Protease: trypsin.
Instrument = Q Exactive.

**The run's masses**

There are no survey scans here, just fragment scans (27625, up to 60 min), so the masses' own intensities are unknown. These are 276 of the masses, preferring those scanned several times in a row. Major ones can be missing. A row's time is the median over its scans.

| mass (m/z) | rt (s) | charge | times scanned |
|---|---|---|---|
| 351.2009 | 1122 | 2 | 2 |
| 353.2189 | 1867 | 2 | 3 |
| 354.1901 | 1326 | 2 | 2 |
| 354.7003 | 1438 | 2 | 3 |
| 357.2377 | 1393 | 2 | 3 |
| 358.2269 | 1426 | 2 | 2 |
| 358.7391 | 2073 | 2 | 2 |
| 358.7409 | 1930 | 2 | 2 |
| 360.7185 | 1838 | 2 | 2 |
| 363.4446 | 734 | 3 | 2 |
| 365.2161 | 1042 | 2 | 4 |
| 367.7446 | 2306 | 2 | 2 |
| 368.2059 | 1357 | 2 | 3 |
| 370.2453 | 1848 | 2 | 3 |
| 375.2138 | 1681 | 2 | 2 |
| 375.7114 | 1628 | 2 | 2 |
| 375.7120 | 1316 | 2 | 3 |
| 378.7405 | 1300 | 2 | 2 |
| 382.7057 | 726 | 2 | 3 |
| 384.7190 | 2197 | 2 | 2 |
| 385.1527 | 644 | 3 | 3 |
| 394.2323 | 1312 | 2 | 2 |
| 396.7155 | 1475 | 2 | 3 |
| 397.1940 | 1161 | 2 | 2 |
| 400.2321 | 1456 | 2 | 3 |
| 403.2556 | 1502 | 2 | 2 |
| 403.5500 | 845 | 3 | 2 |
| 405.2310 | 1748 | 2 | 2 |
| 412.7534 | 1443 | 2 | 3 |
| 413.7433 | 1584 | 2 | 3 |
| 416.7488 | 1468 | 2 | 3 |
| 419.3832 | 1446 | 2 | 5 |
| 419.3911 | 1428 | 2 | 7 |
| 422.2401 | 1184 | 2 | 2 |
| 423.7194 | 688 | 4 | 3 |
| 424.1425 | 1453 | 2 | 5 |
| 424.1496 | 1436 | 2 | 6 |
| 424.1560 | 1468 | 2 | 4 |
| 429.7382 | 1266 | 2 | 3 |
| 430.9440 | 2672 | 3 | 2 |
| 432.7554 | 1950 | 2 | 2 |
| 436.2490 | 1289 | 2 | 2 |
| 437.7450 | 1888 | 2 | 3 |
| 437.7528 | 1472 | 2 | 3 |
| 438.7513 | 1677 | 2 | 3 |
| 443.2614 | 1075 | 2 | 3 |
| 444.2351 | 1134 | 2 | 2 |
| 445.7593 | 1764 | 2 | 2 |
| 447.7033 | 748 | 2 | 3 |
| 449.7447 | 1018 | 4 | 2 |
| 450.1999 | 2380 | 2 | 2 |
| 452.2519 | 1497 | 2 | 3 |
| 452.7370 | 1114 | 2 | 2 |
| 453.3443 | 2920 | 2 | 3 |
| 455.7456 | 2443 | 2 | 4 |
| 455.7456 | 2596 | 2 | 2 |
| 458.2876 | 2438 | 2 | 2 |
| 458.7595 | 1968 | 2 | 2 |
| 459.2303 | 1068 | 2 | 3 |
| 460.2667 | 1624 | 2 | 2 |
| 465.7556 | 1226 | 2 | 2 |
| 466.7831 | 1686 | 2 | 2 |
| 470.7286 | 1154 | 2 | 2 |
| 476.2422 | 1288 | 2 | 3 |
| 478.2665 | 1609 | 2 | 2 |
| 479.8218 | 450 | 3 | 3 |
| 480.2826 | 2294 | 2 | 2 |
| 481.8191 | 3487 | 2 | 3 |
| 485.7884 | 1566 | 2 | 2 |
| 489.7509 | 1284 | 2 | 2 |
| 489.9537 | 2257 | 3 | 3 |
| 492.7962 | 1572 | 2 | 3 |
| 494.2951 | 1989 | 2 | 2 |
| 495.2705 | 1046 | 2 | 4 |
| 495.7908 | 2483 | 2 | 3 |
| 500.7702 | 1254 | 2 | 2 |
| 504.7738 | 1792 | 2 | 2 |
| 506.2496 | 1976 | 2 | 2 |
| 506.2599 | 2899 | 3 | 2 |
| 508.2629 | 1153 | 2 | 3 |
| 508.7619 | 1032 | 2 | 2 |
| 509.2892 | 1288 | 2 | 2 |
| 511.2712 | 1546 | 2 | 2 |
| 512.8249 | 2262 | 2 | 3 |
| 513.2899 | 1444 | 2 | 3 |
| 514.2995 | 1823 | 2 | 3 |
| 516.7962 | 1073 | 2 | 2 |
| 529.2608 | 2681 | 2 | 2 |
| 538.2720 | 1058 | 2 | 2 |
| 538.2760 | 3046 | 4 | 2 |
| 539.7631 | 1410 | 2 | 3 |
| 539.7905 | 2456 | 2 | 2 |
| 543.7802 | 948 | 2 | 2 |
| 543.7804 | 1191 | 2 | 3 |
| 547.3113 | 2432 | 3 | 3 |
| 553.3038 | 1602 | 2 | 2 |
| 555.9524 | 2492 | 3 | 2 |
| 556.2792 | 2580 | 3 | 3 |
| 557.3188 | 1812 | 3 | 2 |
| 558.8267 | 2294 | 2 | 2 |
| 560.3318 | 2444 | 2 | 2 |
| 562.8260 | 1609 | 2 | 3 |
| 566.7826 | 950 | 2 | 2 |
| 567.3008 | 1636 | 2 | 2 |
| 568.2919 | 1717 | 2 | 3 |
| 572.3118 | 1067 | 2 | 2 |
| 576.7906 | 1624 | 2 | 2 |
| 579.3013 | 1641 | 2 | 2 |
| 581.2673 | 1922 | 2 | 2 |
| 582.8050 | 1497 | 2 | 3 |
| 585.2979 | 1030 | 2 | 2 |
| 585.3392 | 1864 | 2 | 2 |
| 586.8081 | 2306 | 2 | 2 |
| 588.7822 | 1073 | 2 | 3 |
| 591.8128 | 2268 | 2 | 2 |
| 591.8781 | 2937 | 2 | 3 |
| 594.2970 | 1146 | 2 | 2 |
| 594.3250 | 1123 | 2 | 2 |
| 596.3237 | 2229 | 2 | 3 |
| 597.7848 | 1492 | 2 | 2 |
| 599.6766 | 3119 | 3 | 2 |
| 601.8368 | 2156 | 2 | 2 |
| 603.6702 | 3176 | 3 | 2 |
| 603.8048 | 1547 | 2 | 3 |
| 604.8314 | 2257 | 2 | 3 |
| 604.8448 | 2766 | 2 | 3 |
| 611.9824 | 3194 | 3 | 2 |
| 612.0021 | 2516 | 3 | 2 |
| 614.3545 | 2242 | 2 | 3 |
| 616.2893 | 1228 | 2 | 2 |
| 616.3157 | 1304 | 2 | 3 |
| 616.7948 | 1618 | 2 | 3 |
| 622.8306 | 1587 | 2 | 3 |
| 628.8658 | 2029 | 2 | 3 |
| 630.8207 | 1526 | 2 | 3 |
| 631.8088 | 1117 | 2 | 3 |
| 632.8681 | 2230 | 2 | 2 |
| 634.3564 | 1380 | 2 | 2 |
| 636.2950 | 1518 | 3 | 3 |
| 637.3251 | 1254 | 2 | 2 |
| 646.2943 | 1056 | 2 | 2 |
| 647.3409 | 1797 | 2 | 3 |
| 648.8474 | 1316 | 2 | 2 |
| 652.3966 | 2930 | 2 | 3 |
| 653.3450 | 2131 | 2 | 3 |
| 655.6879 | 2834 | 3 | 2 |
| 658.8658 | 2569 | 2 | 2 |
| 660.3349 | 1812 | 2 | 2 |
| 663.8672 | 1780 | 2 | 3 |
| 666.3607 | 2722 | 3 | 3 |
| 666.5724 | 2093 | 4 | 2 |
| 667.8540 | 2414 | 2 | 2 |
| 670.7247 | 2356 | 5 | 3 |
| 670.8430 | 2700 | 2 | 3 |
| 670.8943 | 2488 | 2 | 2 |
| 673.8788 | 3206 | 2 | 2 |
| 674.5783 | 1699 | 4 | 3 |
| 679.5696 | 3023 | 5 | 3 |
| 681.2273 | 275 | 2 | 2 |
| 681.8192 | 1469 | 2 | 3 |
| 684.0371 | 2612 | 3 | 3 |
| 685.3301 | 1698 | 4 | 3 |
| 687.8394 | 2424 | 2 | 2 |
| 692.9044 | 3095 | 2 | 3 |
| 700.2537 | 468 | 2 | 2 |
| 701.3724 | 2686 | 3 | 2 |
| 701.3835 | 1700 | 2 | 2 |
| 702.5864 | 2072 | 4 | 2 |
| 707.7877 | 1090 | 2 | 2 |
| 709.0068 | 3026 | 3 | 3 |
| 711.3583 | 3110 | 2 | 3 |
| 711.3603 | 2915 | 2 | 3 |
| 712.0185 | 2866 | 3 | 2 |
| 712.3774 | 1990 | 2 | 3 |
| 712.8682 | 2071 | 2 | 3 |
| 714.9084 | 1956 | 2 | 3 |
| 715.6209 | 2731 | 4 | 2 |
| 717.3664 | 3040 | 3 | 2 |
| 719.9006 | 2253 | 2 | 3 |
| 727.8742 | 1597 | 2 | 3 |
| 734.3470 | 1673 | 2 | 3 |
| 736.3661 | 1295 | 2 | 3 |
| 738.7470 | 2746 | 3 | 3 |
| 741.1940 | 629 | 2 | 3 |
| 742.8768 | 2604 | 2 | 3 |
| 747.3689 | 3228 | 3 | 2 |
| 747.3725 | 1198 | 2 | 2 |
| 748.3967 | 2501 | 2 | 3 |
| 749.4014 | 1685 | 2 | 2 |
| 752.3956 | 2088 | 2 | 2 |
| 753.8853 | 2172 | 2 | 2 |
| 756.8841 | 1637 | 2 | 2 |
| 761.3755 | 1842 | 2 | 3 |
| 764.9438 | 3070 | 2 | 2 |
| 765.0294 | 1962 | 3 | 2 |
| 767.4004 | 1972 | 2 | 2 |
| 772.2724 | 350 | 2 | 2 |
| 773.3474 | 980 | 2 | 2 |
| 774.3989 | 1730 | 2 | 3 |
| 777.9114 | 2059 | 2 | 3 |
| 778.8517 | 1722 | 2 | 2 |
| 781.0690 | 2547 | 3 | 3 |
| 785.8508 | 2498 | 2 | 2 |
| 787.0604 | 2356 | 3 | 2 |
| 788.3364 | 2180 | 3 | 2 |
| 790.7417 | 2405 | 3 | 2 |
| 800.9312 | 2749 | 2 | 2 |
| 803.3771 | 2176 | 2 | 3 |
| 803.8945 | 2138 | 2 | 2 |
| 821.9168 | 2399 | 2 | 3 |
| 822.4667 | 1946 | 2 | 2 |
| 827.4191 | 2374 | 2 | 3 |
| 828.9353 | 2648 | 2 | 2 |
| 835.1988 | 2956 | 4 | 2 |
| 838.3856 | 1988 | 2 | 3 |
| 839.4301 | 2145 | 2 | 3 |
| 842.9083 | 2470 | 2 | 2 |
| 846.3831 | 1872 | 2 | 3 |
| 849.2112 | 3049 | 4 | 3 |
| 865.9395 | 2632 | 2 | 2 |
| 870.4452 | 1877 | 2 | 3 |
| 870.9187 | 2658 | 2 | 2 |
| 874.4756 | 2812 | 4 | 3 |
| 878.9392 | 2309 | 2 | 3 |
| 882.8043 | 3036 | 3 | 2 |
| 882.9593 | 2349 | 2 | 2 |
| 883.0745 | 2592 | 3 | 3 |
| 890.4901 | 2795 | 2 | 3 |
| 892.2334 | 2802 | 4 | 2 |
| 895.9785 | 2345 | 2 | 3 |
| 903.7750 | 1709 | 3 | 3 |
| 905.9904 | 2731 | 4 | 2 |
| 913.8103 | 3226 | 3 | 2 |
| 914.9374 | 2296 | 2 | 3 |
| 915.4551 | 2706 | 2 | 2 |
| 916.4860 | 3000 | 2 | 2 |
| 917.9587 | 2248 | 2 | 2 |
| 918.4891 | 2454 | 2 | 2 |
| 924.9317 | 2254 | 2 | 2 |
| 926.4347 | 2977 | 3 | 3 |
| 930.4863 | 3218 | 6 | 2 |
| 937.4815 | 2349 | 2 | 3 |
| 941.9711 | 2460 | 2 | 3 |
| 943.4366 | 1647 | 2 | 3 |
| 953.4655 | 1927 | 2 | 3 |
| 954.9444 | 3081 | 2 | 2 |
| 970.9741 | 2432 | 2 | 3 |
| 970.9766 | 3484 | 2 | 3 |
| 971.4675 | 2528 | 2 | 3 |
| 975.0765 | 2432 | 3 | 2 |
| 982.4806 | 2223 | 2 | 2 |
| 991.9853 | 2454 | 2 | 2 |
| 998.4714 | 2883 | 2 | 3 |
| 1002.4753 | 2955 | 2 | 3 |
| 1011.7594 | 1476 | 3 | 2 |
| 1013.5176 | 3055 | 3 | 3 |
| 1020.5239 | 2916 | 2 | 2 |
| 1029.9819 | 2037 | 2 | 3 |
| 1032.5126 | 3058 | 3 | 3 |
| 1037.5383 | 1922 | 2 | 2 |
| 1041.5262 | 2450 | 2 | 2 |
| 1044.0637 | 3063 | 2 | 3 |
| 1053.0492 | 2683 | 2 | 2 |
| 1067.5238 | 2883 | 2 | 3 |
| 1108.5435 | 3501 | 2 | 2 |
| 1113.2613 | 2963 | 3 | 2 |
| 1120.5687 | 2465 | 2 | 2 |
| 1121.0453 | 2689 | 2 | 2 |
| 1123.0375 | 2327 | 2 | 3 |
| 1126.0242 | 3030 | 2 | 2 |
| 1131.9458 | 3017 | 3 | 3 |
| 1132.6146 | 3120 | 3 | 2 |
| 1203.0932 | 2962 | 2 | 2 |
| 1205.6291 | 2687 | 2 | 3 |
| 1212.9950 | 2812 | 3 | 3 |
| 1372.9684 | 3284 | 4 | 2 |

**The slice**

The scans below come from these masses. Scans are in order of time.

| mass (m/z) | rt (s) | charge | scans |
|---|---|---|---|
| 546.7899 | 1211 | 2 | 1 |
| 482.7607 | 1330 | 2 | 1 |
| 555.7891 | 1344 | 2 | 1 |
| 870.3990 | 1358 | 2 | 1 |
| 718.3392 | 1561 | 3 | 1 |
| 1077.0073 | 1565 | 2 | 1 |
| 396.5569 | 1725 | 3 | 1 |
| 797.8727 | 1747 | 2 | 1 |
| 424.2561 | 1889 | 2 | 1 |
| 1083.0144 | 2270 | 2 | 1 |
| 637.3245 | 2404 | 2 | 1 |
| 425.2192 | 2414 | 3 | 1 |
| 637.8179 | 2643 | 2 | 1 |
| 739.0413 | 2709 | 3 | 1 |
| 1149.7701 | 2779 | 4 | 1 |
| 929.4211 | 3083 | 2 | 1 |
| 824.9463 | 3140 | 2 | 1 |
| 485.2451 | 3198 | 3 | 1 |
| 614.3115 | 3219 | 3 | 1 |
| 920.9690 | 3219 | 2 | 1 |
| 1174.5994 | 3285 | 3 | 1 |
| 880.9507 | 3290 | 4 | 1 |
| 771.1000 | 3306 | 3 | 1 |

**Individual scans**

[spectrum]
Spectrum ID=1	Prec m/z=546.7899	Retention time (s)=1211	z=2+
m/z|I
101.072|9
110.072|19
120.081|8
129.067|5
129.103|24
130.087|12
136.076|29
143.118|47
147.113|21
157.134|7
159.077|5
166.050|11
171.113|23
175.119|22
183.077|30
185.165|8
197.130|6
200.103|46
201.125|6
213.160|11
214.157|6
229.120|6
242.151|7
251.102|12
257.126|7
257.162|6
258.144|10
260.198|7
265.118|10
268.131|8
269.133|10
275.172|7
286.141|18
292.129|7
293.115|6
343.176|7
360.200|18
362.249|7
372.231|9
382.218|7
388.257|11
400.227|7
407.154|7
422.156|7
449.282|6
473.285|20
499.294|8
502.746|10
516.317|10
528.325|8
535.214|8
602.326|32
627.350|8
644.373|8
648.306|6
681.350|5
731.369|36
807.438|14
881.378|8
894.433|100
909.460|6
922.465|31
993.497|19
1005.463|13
Assignments:
147.113 y(1)
275.172 y(2)
388.257 y(3)
516.317 y(4)
644.373 y(5)
807.438 y(6)
922.465 y(7)
993.497 y(8)
171.113 b(2)
286.141 b(3)
129.103 y(1)-H2O
130.087 y(1)-NH3
257.162 y(2)-H2O
627.350 y(5)-NH3
268.131 b(3)-H2O
143.118 a(2)
258.144 a(3)
407.154 internal-DYQ
535.214 internal-DYQQ
101.072 imm. Q
136.076 imm. Y
First choice: VADYQQLQK, probability 99%

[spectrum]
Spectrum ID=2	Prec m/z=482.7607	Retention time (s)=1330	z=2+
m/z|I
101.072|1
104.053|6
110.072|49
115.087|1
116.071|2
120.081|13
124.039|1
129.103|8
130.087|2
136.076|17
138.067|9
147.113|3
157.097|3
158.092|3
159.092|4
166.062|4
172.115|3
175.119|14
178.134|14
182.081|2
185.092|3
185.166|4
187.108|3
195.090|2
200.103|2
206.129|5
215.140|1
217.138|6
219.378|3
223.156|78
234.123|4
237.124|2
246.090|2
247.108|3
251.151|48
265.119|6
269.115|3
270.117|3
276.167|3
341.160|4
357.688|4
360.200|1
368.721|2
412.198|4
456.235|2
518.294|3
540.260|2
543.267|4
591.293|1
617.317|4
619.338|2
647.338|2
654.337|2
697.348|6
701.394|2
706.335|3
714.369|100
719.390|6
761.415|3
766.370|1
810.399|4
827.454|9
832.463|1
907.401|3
Assignments:
175.119 y(1)
617.317 y(5)
714.369 y(6)
357.688 y(6)^2
827.454 y(7)
251.151 b(2)
158.092 y(1)-NH3
543.267 y(4)-NH3
697.348 y(6)-NH3
223.156 a(2)
200.103 internal-AQ
341.160 internal-PGW
412.198 internal-PGWA
540.260 internal-PGWAQ
101.072 imm. Q
110.072 imm. H
159.092 imm. W
First choice: HLPGWAQR, probability 99%

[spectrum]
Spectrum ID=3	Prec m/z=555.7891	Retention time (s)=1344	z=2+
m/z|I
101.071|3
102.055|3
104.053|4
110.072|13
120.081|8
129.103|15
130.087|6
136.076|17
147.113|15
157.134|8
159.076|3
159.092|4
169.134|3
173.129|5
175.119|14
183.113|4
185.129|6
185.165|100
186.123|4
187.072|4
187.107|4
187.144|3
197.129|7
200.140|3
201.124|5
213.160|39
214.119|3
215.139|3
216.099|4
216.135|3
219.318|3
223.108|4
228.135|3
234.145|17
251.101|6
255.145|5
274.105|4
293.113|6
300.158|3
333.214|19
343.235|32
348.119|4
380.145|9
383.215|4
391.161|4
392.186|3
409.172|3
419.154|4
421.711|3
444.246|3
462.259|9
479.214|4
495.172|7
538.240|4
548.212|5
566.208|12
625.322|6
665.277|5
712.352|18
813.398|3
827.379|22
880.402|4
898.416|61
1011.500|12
Assignments:
147.113 y(1)
234.145 y(2)
333.214 y(3)
462.259 y(4)
625.322 y(5)
712.352 y(6)
827.379 y(7)
898.416 y(8)
1011.500 y(9)
213.160 b(2)
129.103 y(1)-H2O
130.087 y(1)-NH3
216.135 y(2)-H2O
444.246 y(4)-H2O
880.402 y(8)-H2O
185.165 a(2)
157.134 internal-LA-CO
159.076 internal-AD-CO
185.129 internal-LA
187.072 internal-AD
187.107 internal-VS
223.108 internal-SY-CO
251.101 internal-SY
274.105 internal-ADS
293.113 internal-YE
300.158 internal-LAD
380.145 internal-SYE
479.214 internal-SYEV
495.172 internal-DSYE
102.055 imm. E
136.076 imm. Y
First choice: VLADSYEVSK, probability 99%

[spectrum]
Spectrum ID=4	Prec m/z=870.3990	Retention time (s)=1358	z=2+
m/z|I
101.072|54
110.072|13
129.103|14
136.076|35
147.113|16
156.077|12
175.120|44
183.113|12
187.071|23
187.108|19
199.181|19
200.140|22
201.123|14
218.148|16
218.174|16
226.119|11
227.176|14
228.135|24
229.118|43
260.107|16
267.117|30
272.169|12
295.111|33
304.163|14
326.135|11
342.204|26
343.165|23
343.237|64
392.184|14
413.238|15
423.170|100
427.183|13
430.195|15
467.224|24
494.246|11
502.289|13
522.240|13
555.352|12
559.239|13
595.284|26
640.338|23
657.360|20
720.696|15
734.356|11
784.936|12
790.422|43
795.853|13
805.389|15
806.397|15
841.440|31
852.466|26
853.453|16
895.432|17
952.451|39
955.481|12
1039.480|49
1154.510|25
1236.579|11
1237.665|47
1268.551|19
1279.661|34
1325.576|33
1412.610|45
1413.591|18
Assignments:
175.120 y(1)
304.163 y(2)
467.224 y(3)
595.284 y(4)
895.432 y(7)
952.451 y(8)
1039.480 y(9)
1154.510 y(10)
1268.551 y(11)
1325.576 y(12)
1412.610 y(13)
229.118 b(2)
201.123 a(2)
101.072 imm. Q
136.076 imm. Y
First choice: LDVSGNDSGSNVQYER, probability 99%

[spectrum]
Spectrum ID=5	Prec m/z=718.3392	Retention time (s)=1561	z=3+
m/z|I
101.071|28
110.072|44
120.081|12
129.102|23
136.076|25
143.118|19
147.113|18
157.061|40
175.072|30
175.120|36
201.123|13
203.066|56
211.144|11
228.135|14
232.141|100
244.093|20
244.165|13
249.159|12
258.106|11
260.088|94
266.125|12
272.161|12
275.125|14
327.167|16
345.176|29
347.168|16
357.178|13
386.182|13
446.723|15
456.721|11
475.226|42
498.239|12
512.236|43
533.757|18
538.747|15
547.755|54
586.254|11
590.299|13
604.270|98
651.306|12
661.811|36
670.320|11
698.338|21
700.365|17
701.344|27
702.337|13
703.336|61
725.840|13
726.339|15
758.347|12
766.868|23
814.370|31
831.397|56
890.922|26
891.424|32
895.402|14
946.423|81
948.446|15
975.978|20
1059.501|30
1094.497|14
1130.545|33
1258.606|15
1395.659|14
Assignments:
175.120 y(1)
232.141 y(2)
347.168 y(3)
475.226 y(4)
604.270 y(5)
703.336 y(6)
831.397 y(7)
946.423 y(8)
1059.501 y(9)
1130.545 y(10)
1258.606 y(11)
1395.659 y(12)
698.338 y(12)^2
766.868 y(13)^2
890.922 y(15)^2
975.978 y(17)^2
203.066 b(2)
260.088 b(3)
758.347 b(7)
895.402 b(8)
512.236 b(9)^2
1094.497 b(10)
547.755 b(10)^2
661.811 b(12)^2
725.840 b(13)^2
586.254 y(5)-H2O
814.370 y(7)-NH3
538.747 b(10)-H2O^2
175.072 a(2)
228.135 internal-QV
244.093 internal-DQ
266.125 internal-HQ
272.161 internal-GLT
275.125 internal-HH
357.178 internal-IDQ
386.182 internal-TFH
101.071 imm. Q
110.072 imm. H
120.081 imm. F
726.339 b(13)^2 M+1
891.424 y(15)^2 M+1
First choice: SDGLTFHHQAIDQVEQDGR, probability 99%

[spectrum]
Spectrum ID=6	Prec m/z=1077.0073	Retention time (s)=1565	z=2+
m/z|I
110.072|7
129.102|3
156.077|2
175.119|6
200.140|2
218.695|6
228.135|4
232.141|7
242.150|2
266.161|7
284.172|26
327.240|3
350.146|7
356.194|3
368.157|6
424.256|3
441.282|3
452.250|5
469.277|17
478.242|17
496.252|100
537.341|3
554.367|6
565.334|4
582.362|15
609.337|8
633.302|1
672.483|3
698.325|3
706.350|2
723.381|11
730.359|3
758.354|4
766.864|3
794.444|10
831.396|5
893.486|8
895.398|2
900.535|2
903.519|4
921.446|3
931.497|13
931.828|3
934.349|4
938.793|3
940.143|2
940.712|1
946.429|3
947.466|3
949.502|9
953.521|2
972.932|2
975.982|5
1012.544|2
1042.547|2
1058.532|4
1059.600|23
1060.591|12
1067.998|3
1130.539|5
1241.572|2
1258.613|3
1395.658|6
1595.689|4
Same neutral mass as scan 5, at another charge and at about the same time. Recurring here: scan 5's y(7), y(8), y(10), y(11), y(12), y(12)^2, y(13)^2 and y(17)^2.
Assignments:
175.119 y(1)
232.141 y(2)
831.396 y(7)
946.429 y(8)
1130.539 y(10)
1258.613 y(11)
1395.658 y(12)
698.325 y(12)^2
766.864 y(13)^2
947.466 y(16)^2
975.982 y(17)^2
758.354 b(7)
895.398 b(8)
1241.572 y(11)-NH3
730.359 a(7)
1067.998 prec-H2O^2
110.072 imm. H
First choice: SDGLTFHHQAIDQVEQDGR, probability 90%

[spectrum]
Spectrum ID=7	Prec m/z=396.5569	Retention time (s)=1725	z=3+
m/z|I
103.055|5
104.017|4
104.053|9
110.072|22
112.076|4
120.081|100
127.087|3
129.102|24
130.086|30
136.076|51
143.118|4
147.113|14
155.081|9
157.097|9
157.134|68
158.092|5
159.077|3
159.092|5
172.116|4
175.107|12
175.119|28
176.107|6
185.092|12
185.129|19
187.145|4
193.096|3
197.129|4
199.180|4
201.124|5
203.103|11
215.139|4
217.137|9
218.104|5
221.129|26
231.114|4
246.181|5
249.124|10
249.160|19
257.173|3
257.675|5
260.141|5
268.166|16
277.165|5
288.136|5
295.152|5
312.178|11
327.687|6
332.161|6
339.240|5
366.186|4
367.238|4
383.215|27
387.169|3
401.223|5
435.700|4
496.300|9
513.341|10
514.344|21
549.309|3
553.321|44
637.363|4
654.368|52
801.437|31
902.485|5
Assignments:
175.119 y(1)
312.178 y(2)
383.215 y(3)
496.300 y(4)
553.321 y(5)
277.165 y(5)^2
654.368 y(6)
327.687 y(6)^2
801.437 y(7)
401.223 y(7)^2
902.485 y(8)
185.129 b(2)
158.092 y(1)-NH3
295.152 y(2)-NH3
366.186 y(3)-NH3
268.166 b(3)-H2O
157.134 a(2)
159.077 internal-TG
175.107 internal-TT-CO
185.092 internal-TT-H2O
187.145 internal-LT-CO
197.129 internal-LT-H2O
203.103 internal-TT
215.139 internal-LT
221.129 internal-TF-CO
231.114 internal-TF-H2O
249.124 internal-TF
110.072 imm. H
120.081 imm. F
First choice: ALTTFTGLAHR, probability 99%

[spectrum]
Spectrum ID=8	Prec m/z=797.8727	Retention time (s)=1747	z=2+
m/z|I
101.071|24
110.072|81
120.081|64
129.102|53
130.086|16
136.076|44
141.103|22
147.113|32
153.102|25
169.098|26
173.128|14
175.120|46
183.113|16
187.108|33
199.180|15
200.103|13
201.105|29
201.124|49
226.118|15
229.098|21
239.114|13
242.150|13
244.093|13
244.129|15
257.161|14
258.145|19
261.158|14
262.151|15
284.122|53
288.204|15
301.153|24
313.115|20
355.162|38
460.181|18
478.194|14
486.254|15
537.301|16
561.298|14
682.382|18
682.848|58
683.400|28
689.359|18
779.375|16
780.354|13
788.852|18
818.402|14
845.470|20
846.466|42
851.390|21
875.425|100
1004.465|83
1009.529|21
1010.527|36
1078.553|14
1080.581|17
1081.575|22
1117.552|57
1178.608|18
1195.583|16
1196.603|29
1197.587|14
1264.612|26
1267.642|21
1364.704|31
Assignments:
175.120 y(1)
262.151 y(2)
561.298 y(5)
689.359 y(6)
818.402 y(7)
875.425 y(8)
1004.465 y(9)
1117.552 y(10)
1264.612 y(11)
478.194 b(5)
313.115 b(4)-H2O
460.181 b(5)-H2O
101.071 imm. Q
120.081 imm. F
First choice: GGSEFLEGEQAEVSR, probability 98%

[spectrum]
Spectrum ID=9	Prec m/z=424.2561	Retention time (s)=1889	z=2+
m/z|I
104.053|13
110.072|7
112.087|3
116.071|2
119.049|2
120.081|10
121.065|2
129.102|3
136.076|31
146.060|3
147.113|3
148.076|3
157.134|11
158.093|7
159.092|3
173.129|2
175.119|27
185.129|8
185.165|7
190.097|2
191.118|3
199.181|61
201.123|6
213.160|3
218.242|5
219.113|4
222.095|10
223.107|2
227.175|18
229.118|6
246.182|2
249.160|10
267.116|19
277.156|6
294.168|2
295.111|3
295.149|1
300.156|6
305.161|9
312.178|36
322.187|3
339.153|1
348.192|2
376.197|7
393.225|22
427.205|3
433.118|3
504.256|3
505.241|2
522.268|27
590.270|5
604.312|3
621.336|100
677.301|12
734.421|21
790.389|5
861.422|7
Assignments:
175.119 y(1)
322.187 y(2)
393.225 y(3)
522.268 y(4)
621.336 y(5)
734.421 y(6)
227.175 b(2)
158.093 y(1)-NH3
305.161 y(2)-NH3
376.197 y(3)-NH3
504.256 y(4)-H2O
505.241 y(4)-NH3
604.312 y(5)-NH3
199.181 a(2)
185.165 internal-IV-CO
191.118 internal-AF-CO
201.123 internal-VE-CO
213.160 internal-IV
219.113 internal-AF
229.118 internal-VE
300.156 internal-VEA
112.087 imm. R-NH3
120.081 imm. F
First choice: IIVEAFR, probability 95%

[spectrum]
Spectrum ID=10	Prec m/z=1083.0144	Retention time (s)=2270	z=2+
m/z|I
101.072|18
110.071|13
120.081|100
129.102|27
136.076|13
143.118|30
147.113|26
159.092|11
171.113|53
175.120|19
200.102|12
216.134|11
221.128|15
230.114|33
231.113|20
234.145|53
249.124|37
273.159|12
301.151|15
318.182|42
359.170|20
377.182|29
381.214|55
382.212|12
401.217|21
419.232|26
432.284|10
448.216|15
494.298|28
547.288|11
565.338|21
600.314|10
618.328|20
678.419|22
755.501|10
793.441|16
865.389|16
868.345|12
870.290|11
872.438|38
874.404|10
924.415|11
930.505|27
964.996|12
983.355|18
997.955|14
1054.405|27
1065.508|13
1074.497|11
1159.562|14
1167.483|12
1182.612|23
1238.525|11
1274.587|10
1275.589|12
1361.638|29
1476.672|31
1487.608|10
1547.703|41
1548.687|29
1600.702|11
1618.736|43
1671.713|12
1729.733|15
Assignments:
147.113 y(1)
234.145 y(2)
381.214 y(3)
494.298 y(4)
565.338 y(5)
678.419 y(6)
793.441 y(7)
930.505 y(8)
1159.562 y(10)
1274.587 y(11)
1361.638 y(12)
1476.672 y(13)
1547.703 y(14)
1618.736 y(15)
924.415 y(17)^2
997.955 y(18)^2
171.113 b(2)
318.182 b(3)
419.232 b(4)
547.288 b(5)
618.328 b(6)
1487.608 b(14)
1600.702 b(15)
1671.713 b(16)
129.102 y(1)-H2O
216.134 y(2)-H2O
865.389 y(16)-NH3^2
401.217 b(4)-H2O
600.314 b(6)-H2O
874.404 b(9)-NH3
143.118 a(2)
1074.497 prec-NH3^2
200.102 internal-QA
221.128 internal-FT-CO
230.114 internal-TQ
231.113 internal-FT-H2O
249.124 internal-FT
301.151 internal-TQA
359.170 internal-FTQ-H2O
377.182 internal-FTQ
101.072 imm. Q
110.071 imm. H
120.081 imm. F
1275.589 y(11) M+1
First choice: AVFTQAADSDNDHDLALFSK, probability 99%

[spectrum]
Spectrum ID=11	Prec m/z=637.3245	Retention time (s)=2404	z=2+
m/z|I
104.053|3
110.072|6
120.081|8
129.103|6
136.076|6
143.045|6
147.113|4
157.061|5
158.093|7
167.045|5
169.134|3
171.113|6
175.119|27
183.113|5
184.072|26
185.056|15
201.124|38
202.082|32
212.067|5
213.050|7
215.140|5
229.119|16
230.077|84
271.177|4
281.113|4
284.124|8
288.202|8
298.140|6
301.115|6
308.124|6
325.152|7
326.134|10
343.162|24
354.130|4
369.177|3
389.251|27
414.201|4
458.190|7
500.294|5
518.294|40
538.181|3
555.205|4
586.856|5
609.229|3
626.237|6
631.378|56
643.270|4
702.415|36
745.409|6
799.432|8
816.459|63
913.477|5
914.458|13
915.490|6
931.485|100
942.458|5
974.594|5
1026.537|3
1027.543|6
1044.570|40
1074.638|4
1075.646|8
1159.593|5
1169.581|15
Assignments:
175.119 y(1)
288.202 y(2)
389.251 y(3)
518.294 y(4)
631.378 y(5)
702.415 y(6)
816.459 y(7)
931.485 y(8)
1044.570 y(9)
1159.593 y(10)
230.077 b(2)
343.162 b(3)
458.190 b(4)
643.270 b(6)
158.093 y(1)-NH3
271.177 y(2)-NH3
799.432 y(7)-NH3
913.477 y(8)-H2O
914.458 y(8)-NH3
1027.543 y(9)-NH3
212.067 b(2)-H2O
213.050 b(2)-NH3
325.152 b(3)-H2O
326.134 b(3)-NH3
555.205 b(5)-NH3
626.237 b(6)-NH3
202.082 a(2)
201.124 internal-DL-CO
215.140 internal-TL
229.119 internal-DL
301.115 internal-DNA
414.201 internal-LDNA
First choice: NDLDNALETLR, probability 99%

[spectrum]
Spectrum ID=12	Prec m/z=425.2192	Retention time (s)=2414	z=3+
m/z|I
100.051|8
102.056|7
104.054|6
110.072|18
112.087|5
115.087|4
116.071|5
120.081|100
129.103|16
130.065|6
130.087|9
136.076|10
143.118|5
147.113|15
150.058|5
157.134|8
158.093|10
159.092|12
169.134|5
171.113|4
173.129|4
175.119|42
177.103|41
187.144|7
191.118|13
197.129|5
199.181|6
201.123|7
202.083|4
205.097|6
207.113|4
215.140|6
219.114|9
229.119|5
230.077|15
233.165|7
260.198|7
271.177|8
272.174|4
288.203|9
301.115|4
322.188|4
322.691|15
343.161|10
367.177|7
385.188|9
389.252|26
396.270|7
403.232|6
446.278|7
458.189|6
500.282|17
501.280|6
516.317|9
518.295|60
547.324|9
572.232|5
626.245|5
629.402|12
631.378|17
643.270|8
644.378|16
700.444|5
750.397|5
The same neutral mass as scan 11, in a different charge state and at about the same time. Shared peaks include that scan's b(3), b(4), b(6), y(1), y(2), y(3), y(4) and y(5).
Assignments:
175.119 y(1)
288.203 y(2)
389.252 y(3)
518.295 y(4)
631.378 y(5)
230.077 b(2)
343.161 b(3)
458.189 b(4)
572.232 b(5)
643.270 b(6)
158.093 y(1)-NH3
271.177 y(2)-NH3
500.282 y(4)-H2O
626.245 b(6)-NH3
202.083 a(2)
301.115 internal-DNA
102.056 imm. E
112.087 imm. R-NH3
First choice: NDLDNALETLR, probability 99%

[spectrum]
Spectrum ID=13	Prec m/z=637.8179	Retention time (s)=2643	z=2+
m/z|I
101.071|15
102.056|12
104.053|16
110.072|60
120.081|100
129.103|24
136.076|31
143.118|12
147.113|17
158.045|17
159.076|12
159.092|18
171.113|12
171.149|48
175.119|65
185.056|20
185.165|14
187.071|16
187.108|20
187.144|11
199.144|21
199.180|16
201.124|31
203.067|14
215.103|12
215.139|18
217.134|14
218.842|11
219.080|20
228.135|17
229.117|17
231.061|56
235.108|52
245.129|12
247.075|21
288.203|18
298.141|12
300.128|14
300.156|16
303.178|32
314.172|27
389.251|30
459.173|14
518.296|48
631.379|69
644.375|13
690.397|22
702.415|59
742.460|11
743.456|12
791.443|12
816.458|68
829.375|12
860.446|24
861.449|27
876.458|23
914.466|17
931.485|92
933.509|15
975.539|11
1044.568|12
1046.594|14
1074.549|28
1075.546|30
Compared with scan 12, the neutral mass is about 0.99 Da heavier. Recurring here: that scan's y(1), y(2), y(3), y(4) and y(5). Shifted by that mass: scan 12's b(2) to 231.061, b(4) to 459.173.
Assignments:
175.119 y(1)
288.203 y(2)
389.251 y(3)
518.296 y(4)
631.379 y(5)
702.415 y(6)
816.458 y(7)
931.485 y(8)
1044.568 y(9)
231.061 b(2)
459.173 b(4)
914.466 y(8)-NH3
203.067 a(2)
314.172 internal-ALE
102.056 imm. E
First choice: N[+0.9840]DLDNALETLR, probability 98%

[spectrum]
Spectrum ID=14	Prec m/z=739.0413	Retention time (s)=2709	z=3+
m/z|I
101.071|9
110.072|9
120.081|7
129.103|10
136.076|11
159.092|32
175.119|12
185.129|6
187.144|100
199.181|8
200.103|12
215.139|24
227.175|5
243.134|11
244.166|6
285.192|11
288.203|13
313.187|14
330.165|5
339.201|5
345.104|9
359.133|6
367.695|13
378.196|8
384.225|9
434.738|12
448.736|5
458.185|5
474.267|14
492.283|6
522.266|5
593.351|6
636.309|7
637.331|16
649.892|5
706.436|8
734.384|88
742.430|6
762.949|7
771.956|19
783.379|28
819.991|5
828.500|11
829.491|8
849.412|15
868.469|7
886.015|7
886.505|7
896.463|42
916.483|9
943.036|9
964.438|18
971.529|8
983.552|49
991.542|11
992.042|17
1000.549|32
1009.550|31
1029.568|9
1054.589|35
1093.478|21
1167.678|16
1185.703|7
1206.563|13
Assignments:
175.119 y(1)
288.203 y(2)
474.267 y(4)
637.331 y(5)
734.384 y(6)
367.695 y(6)^2
849.412 y(7)
964.438 y(8)
1093.478 y(9)
1206.563 y(10)
185.129 b(2)
522.266 b(5)
636.309 b(6)
783.379 b(7)
896.463 b(8)
448.736 b(8)^2
1009.550 b(9)
991.542 b(9)-H2O
868.469 a(8)
110.072 imm. H
120.081 imm. F
136.076 imm. Y
First choice: LAAEHNFLIIEDDPYGELR, probability 99%

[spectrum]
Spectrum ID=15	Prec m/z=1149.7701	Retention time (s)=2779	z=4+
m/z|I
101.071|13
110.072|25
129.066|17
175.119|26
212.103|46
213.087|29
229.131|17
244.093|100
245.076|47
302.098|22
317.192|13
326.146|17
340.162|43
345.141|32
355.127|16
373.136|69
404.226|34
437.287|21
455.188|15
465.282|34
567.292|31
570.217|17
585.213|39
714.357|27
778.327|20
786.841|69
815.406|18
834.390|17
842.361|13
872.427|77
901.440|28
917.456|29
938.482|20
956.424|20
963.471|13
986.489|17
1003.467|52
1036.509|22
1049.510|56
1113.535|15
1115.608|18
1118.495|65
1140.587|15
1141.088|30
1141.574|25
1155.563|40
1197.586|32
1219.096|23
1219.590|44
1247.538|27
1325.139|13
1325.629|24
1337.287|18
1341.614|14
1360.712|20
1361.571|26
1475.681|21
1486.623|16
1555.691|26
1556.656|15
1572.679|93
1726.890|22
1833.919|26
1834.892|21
Assignments: none made
First choice: no reliable match

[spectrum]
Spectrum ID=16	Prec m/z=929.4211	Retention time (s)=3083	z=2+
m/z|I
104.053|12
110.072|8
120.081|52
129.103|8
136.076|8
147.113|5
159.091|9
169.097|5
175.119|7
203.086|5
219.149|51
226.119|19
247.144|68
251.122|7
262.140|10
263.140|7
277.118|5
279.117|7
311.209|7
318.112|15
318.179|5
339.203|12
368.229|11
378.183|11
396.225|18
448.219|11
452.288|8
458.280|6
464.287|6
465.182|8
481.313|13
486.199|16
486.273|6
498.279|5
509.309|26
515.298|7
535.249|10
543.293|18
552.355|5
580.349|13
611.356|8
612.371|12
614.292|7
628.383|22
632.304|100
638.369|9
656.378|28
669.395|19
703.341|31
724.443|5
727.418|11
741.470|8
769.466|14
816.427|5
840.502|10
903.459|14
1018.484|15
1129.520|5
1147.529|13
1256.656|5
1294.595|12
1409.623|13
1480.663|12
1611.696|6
Assignments:
147.113 y(1)
262.140 y(2)
448.219 y(3)
535.249 y(4)
632.304 y(5)
703.341 y(6)
816.427 y(7)
903.459 y(8)
1018.484 y(9)
1147.529 y(10)
1294.595 y(11)
1409.623 y(12)
1480.663 y(13)
1611.696 y(14)
247.144 b(2)
378.183 b(3)
129.103 y(1)-H2O
614.292 y(5)-H2O
1129.520 y(10)-H2O
219.149 a(2)
169.097 internal-AP
203.086 internal-MA
251.122 internal-FM-CO
277.118 internal-FE
279.117 internal-FM
318.112 internal-MAD
465.182 internal-FMAD
486.199 internal-PSWD
104.053 imm. M
120.081 imm. F
159.091 imm. W
First choice: VFMADFEDSLAPSWDK, probability 99%

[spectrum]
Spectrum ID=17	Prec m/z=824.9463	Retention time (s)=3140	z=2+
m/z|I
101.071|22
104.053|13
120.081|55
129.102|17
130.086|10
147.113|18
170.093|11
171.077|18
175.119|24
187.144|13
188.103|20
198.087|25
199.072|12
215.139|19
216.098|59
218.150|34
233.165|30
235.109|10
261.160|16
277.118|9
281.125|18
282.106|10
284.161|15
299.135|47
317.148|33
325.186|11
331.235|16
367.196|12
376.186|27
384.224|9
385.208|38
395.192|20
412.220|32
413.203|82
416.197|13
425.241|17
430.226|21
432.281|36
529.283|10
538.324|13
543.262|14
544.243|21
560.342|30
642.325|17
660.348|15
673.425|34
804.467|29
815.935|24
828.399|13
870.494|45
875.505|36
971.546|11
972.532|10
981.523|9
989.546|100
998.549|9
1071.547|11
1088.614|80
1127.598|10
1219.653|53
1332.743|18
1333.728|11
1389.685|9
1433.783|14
Assignments:
147.113 y(1)
218.150 y(2)
331.235 y(3)
432.281 y(4)
560.342 y(5)
673.425 y(6)
804.467 y(7)
875.505 y(8)
989.546 y(9)
1088.614 y(10)
1219.653 y(11)
1332.743 y(12)
1433.783 y(13)
216.098 b(2)
317.148 b(3)
430.226 b(4)
129.102 y(1)-H2O
130.086 y(1)-NH3
198.087 b(2)-H2O
199.072 b(2)-NH3
299.135 b(3)-H2O
412.220 b(4)-H2O
413.203 b(4)-NH3
543.262 b(5)-H2O
544.243 b(5)-NH3
642.325 b(6)-H2O
828.399 b(8)-NH3
101.071 a(1)
188.103 a(2)
815.935 prec-H2O^2
187.144 internal-TL-CO
215.139 internal-TL
416.197 internal-MVNA
104.053 imm. M
First choice: QSTLMVNAMLQTLAK, probability 99%

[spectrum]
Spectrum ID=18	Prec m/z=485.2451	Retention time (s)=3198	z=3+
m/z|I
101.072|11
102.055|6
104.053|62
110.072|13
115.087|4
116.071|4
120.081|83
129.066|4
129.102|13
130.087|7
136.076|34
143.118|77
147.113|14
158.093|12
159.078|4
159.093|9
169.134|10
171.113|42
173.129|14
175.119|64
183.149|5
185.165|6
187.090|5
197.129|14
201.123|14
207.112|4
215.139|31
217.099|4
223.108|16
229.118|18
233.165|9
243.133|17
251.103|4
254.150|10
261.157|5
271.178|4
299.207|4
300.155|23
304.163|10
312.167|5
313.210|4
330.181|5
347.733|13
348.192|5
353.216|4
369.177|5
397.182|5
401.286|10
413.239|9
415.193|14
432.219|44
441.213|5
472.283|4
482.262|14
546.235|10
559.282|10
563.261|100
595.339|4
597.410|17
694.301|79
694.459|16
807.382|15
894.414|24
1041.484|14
Assignments:
175.119 y(1)
304.163 y(2)
432.219 y(3)
563.261 y(4)
694.301 y(5)
807.382 y(6)
894.414 y(7)
1041.484 y(8)
171.113 b(2)
300.155 b(3)
413.239 b(4)
158.093 y(1)-NH3
415.193 y(3)-NH3
546.235 y(4)-NH3
143.118 a(2)
173.129 internal-SL-CO
201.123 internal-SL
215.139 internal-EL-CO
229.118 internal-VE
233.165 internal-LF-CO
243.133 internal-EL
261.157 internal-LF
330.181 internal-LFS-H2O
348.192 internal-LFS
101.072 imm. Q
102.055 imm. E
104.053 imm. M
120.081 imm. F
First choice: AVELFSLMMQER, probability 99%

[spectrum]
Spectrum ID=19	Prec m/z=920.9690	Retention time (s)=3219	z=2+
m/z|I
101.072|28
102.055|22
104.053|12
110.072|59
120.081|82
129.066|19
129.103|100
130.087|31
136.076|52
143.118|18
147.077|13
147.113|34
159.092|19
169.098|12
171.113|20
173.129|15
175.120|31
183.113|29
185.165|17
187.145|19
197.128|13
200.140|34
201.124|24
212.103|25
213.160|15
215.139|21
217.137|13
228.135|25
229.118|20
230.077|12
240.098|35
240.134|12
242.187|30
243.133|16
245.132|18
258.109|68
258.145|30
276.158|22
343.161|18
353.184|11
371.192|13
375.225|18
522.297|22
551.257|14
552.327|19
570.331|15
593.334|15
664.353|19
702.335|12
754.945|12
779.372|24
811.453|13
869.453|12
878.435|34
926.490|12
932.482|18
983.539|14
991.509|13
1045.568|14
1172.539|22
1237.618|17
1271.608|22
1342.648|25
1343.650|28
Assignments:
147.113 y(1)
276.158 y(2)
375.225 y(3)
522.297 y(4)
593.334 y(5)
1172.539 y(10)
1271.608 y(11)
1342.648 y(12)
258.109 b(2)
371.192 b(3)
570.331 b(5)
129.103 y(1)-H2O
130.087 y(1)-NH3
258.145 y(2)-H2O
240.098 b(2)-H2O
353.184 b(3)-H2O
102.055 a(1)
101.072 imm. Q
104.053 imm. M
120.081 imm. F
1343.650 y(12) M+1
First choice: EQLKAVMDDFAAFVEK, probability 90%

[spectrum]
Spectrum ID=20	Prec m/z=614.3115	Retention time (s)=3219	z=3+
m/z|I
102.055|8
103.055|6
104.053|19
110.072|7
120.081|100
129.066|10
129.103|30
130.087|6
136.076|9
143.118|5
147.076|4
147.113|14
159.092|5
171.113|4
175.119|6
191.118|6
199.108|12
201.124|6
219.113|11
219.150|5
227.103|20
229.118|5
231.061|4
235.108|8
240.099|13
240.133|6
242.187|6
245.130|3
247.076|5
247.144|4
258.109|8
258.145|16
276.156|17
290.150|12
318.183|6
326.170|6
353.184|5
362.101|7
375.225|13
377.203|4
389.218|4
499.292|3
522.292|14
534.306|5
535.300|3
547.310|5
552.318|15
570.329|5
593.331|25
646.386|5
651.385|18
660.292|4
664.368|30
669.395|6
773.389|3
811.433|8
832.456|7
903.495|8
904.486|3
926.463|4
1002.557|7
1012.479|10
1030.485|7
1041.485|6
The same neutral mass as scan 19, at another charge and at about the same time. Recurring here: that scan's b(2), b(5), y(1), y(2), y(3), y(4) and y(5).
Assignments:
147.113 y(1)
276.156 y(2)
375.225 y(3)
522.292 y(4)
593.331 y(5)
664.368 y(6)
811.433 y(7)
926.463 y(8)
1041.485 y(9)
258.109 b(2)
499.292 b(4)
570.329 b(5)
669.395 b(6)
1030.485 b(9)
129.103 y(1)-H2O
130.087 y(1)-NH3
258.145 y(2)-H2O
240.099 b(2)-H2O
353.184 b(3)-H2O
552.318 b(5)-H2O
651.385 b(6)-H2O
1012.479 b(9)-H2O
102.055 a(1)
143.118 internal-AV-CO
171.113 internal-AV
191.118 internal-FA-CO
201.124 internal-VE-CO
219.113 internal-FA
219.150 internal-FV-CO
229.118 internal-VE
231.061 internal-DD
242.187 internal-LK
247.076 internal-MD
247.144 internal-FV
290.150 internal-FAA
318.183 internal-AFV
362.101 internal-MDD
389.218 internal-AAFV
104.053 imm. M
120.081 imm. F
First choice: EQLKAVMDDFAAFVEK, probability 99%

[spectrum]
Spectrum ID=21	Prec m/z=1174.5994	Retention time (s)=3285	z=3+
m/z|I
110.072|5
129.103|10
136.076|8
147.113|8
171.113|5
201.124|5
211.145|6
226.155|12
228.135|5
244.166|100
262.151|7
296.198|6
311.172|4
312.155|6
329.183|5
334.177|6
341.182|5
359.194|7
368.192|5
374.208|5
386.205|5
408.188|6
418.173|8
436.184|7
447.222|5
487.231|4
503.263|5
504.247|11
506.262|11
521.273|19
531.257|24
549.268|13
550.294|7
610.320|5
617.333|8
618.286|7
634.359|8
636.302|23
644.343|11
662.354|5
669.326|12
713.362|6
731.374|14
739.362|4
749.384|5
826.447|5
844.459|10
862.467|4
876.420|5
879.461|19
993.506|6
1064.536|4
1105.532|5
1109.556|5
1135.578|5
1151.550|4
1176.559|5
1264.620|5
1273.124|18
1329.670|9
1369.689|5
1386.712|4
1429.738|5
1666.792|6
Assignments:
147.113 y(1)
244.166 y(2)
359.194 y(3)
506.262 y(4)
669.326 y(5)
879.461 y(7)
993.506 y(8)
1064.536 y(9)
1135.578 y(10)
1369.689 y(12)
1273.124 y(24)^2
1329.670 y(25)^2
1429.738 y(27)^2
171.113 b(2)
228.135 b(3)
329.183 b(4)
386.205 b(5)
549.268 b(6)
662.354 b(7)
749.384 b(8)
862.467 b(9)
129.103 y(1)-H2O
226.155 y(2)-H2O
341.182 y(3)-H2O
311.172 b(4)-H2O
368.192 b(5)-H2O
531.257 b(6)-H2O
644.343 b(7)-H2O
731.374 b(8)-H2O
844.459 b(9)-H2O
521.273 a(6)
634.359 a(7)
201.124 internal-LS
211.145 internal-LP
312.155 internal-PVD
334.177 internal-GYL
374.208 internal-PLY
610.320 internal-PVDQGI
636.302 internal-PLYFD
110.072 imm. H
136.076 imm. Y
First choice: LGGTGYLSILPVDQGIEHSAAASFAANPLYFDPK via the M+2 peak, probability 99%

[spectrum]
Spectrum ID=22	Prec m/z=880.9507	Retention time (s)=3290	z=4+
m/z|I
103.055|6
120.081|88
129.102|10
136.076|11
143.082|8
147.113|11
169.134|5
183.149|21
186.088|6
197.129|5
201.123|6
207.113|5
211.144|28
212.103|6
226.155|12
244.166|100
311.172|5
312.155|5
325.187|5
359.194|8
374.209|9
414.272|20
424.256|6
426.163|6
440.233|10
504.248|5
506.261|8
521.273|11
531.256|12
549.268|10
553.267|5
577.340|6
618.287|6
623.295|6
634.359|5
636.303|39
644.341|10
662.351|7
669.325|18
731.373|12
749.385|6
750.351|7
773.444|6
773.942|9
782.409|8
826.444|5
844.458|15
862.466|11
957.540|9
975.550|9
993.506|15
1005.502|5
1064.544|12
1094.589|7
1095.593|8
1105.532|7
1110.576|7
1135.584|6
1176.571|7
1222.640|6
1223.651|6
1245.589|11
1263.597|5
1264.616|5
Assignments:
147.113 y(1)
244.166 y(2)
359.194 y(3)
506.261 y(4)
669.325 y(5)
782.409 y(6)
440.233 y(7)^2
993.506 y(8)
1064.544 y(9)
1135.584 y(10)
549.268 b(6)
662.351 b(7)
749.385 b(8)
862.466 b(9)
975.550 b(10)
129.102 y(1)-H2O
226.155 y(2)-H2O
311.172 b(4)-H2O
531.256 b(6)-H2O
644.341 b(7)-H2O
731.373 b(8)-H2O
844.458 b(9)-H2O
957.540 b(10)-H2O
1110.576 b(23)-H2O^2
521.273 a(6)
634.359 a(7)
143.082 internal-AA
169.134 internal-PV-CO
183.149 internal-LP-CO
186.088 internal-QG
197.129 internal-PV
201.123 internal-LS
211.144 internal-LP
212.103 internal-NP
312.155 internal-PVD
325.187 internal-NPL
374.209 internal-PLY
426.163 internal-YFD
636.303 internal-PLYFD
120.081 imm. F
136.076 imm. Y
First choice: LGGTGYLSILPVDQGIEHSAAASFAANPLYFDPK via the M+1 peak, probability 75%; alternatively LGGTGYLSILPVDQ[+0.9840]GIEHSAAASFAANPLYFDPK, probability 15%
A deamidated peptide is hard to tell from a heavier isotope of the unmodified one.

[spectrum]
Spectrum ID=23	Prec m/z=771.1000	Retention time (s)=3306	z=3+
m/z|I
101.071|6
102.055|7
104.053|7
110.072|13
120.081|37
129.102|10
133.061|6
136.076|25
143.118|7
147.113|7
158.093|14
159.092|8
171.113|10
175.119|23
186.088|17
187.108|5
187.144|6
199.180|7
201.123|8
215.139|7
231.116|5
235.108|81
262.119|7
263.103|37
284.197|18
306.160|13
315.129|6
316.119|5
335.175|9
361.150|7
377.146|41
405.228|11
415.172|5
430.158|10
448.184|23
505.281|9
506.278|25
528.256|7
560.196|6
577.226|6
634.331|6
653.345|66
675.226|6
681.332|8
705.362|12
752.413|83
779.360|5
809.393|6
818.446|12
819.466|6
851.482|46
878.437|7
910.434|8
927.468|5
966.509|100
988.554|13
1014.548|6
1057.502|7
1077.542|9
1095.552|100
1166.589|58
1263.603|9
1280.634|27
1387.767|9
Assignments:
147.113 y(1)
335.175 y(3)
505.281 y(5)
705.362 y(7)
818.446 y(8)
988.554 y(10)
1387.767 y(14)
1014.548 y(20)^2
171.113 b(2)
284.197 b(3)
129.102 y(1)-H2O
143.118 a(2)
101.071 imm. Q
102.055 imm. E
104.053 imm. M
110.072 imm. H
136.076 imm. Y
First choice: LGIIGYGHIGTQLGILAEGLGMK, probability 90%

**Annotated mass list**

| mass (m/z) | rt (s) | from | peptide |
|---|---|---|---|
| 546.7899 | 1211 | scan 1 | VADYQQLQK |
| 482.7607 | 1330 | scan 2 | HLPGWAQR |
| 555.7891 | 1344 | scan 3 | VLADSYEVSK |
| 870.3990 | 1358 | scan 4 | LDVSGNDSGSNVQYER |
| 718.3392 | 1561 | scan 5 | SDGLTFHHQAIDQVEQDGR |
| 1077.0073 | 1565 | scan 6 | SDGLTFHHQAIDQVEQDGR |
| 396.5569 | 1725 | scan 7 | ALTTFTGLAHR |
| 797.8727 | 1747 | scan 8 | GGSEFLEGEQAEVSR |
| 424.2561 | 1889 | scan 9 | IIVEAFR |
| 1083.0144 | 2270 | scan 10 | AVFTQAADSDNDHDLALFSK |
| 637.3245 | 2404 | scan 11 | NDLDNALETLR |
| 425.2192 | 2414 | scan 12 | NDLDNALETLR |
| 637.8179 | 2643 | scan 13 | N[+0.9840]DLDNALETLR |
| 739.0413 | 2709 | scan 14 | LAAEHNFLIIEDDPYGELR |
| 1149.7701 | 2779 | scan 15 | not assigned |
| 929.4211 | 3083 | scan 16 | VFMADFEDSLAPSWDK |
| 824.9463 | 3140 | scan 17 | QSTLMVNAMLQTLAK |
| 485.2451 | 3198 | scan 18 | AVELFSLMMQER |
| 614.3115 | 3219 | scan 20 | EQLKAVMDDFAAFVEK |
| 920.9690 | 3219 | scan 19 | EQLKAVMDDFAAFVEK |
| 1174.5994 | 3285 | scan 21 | LGGTGYLSILPVDQGIEHSAAASFAANPLYFDPK via the M+2 peak |
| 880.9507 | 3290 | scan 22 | LGGTGYLSILPVDQGIEHSAAASFAANPLYFDPK via the M+1 peak (uncertain) |
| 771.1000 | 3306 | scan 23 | LGIIGYGHIGTQLGILAEGLGMK |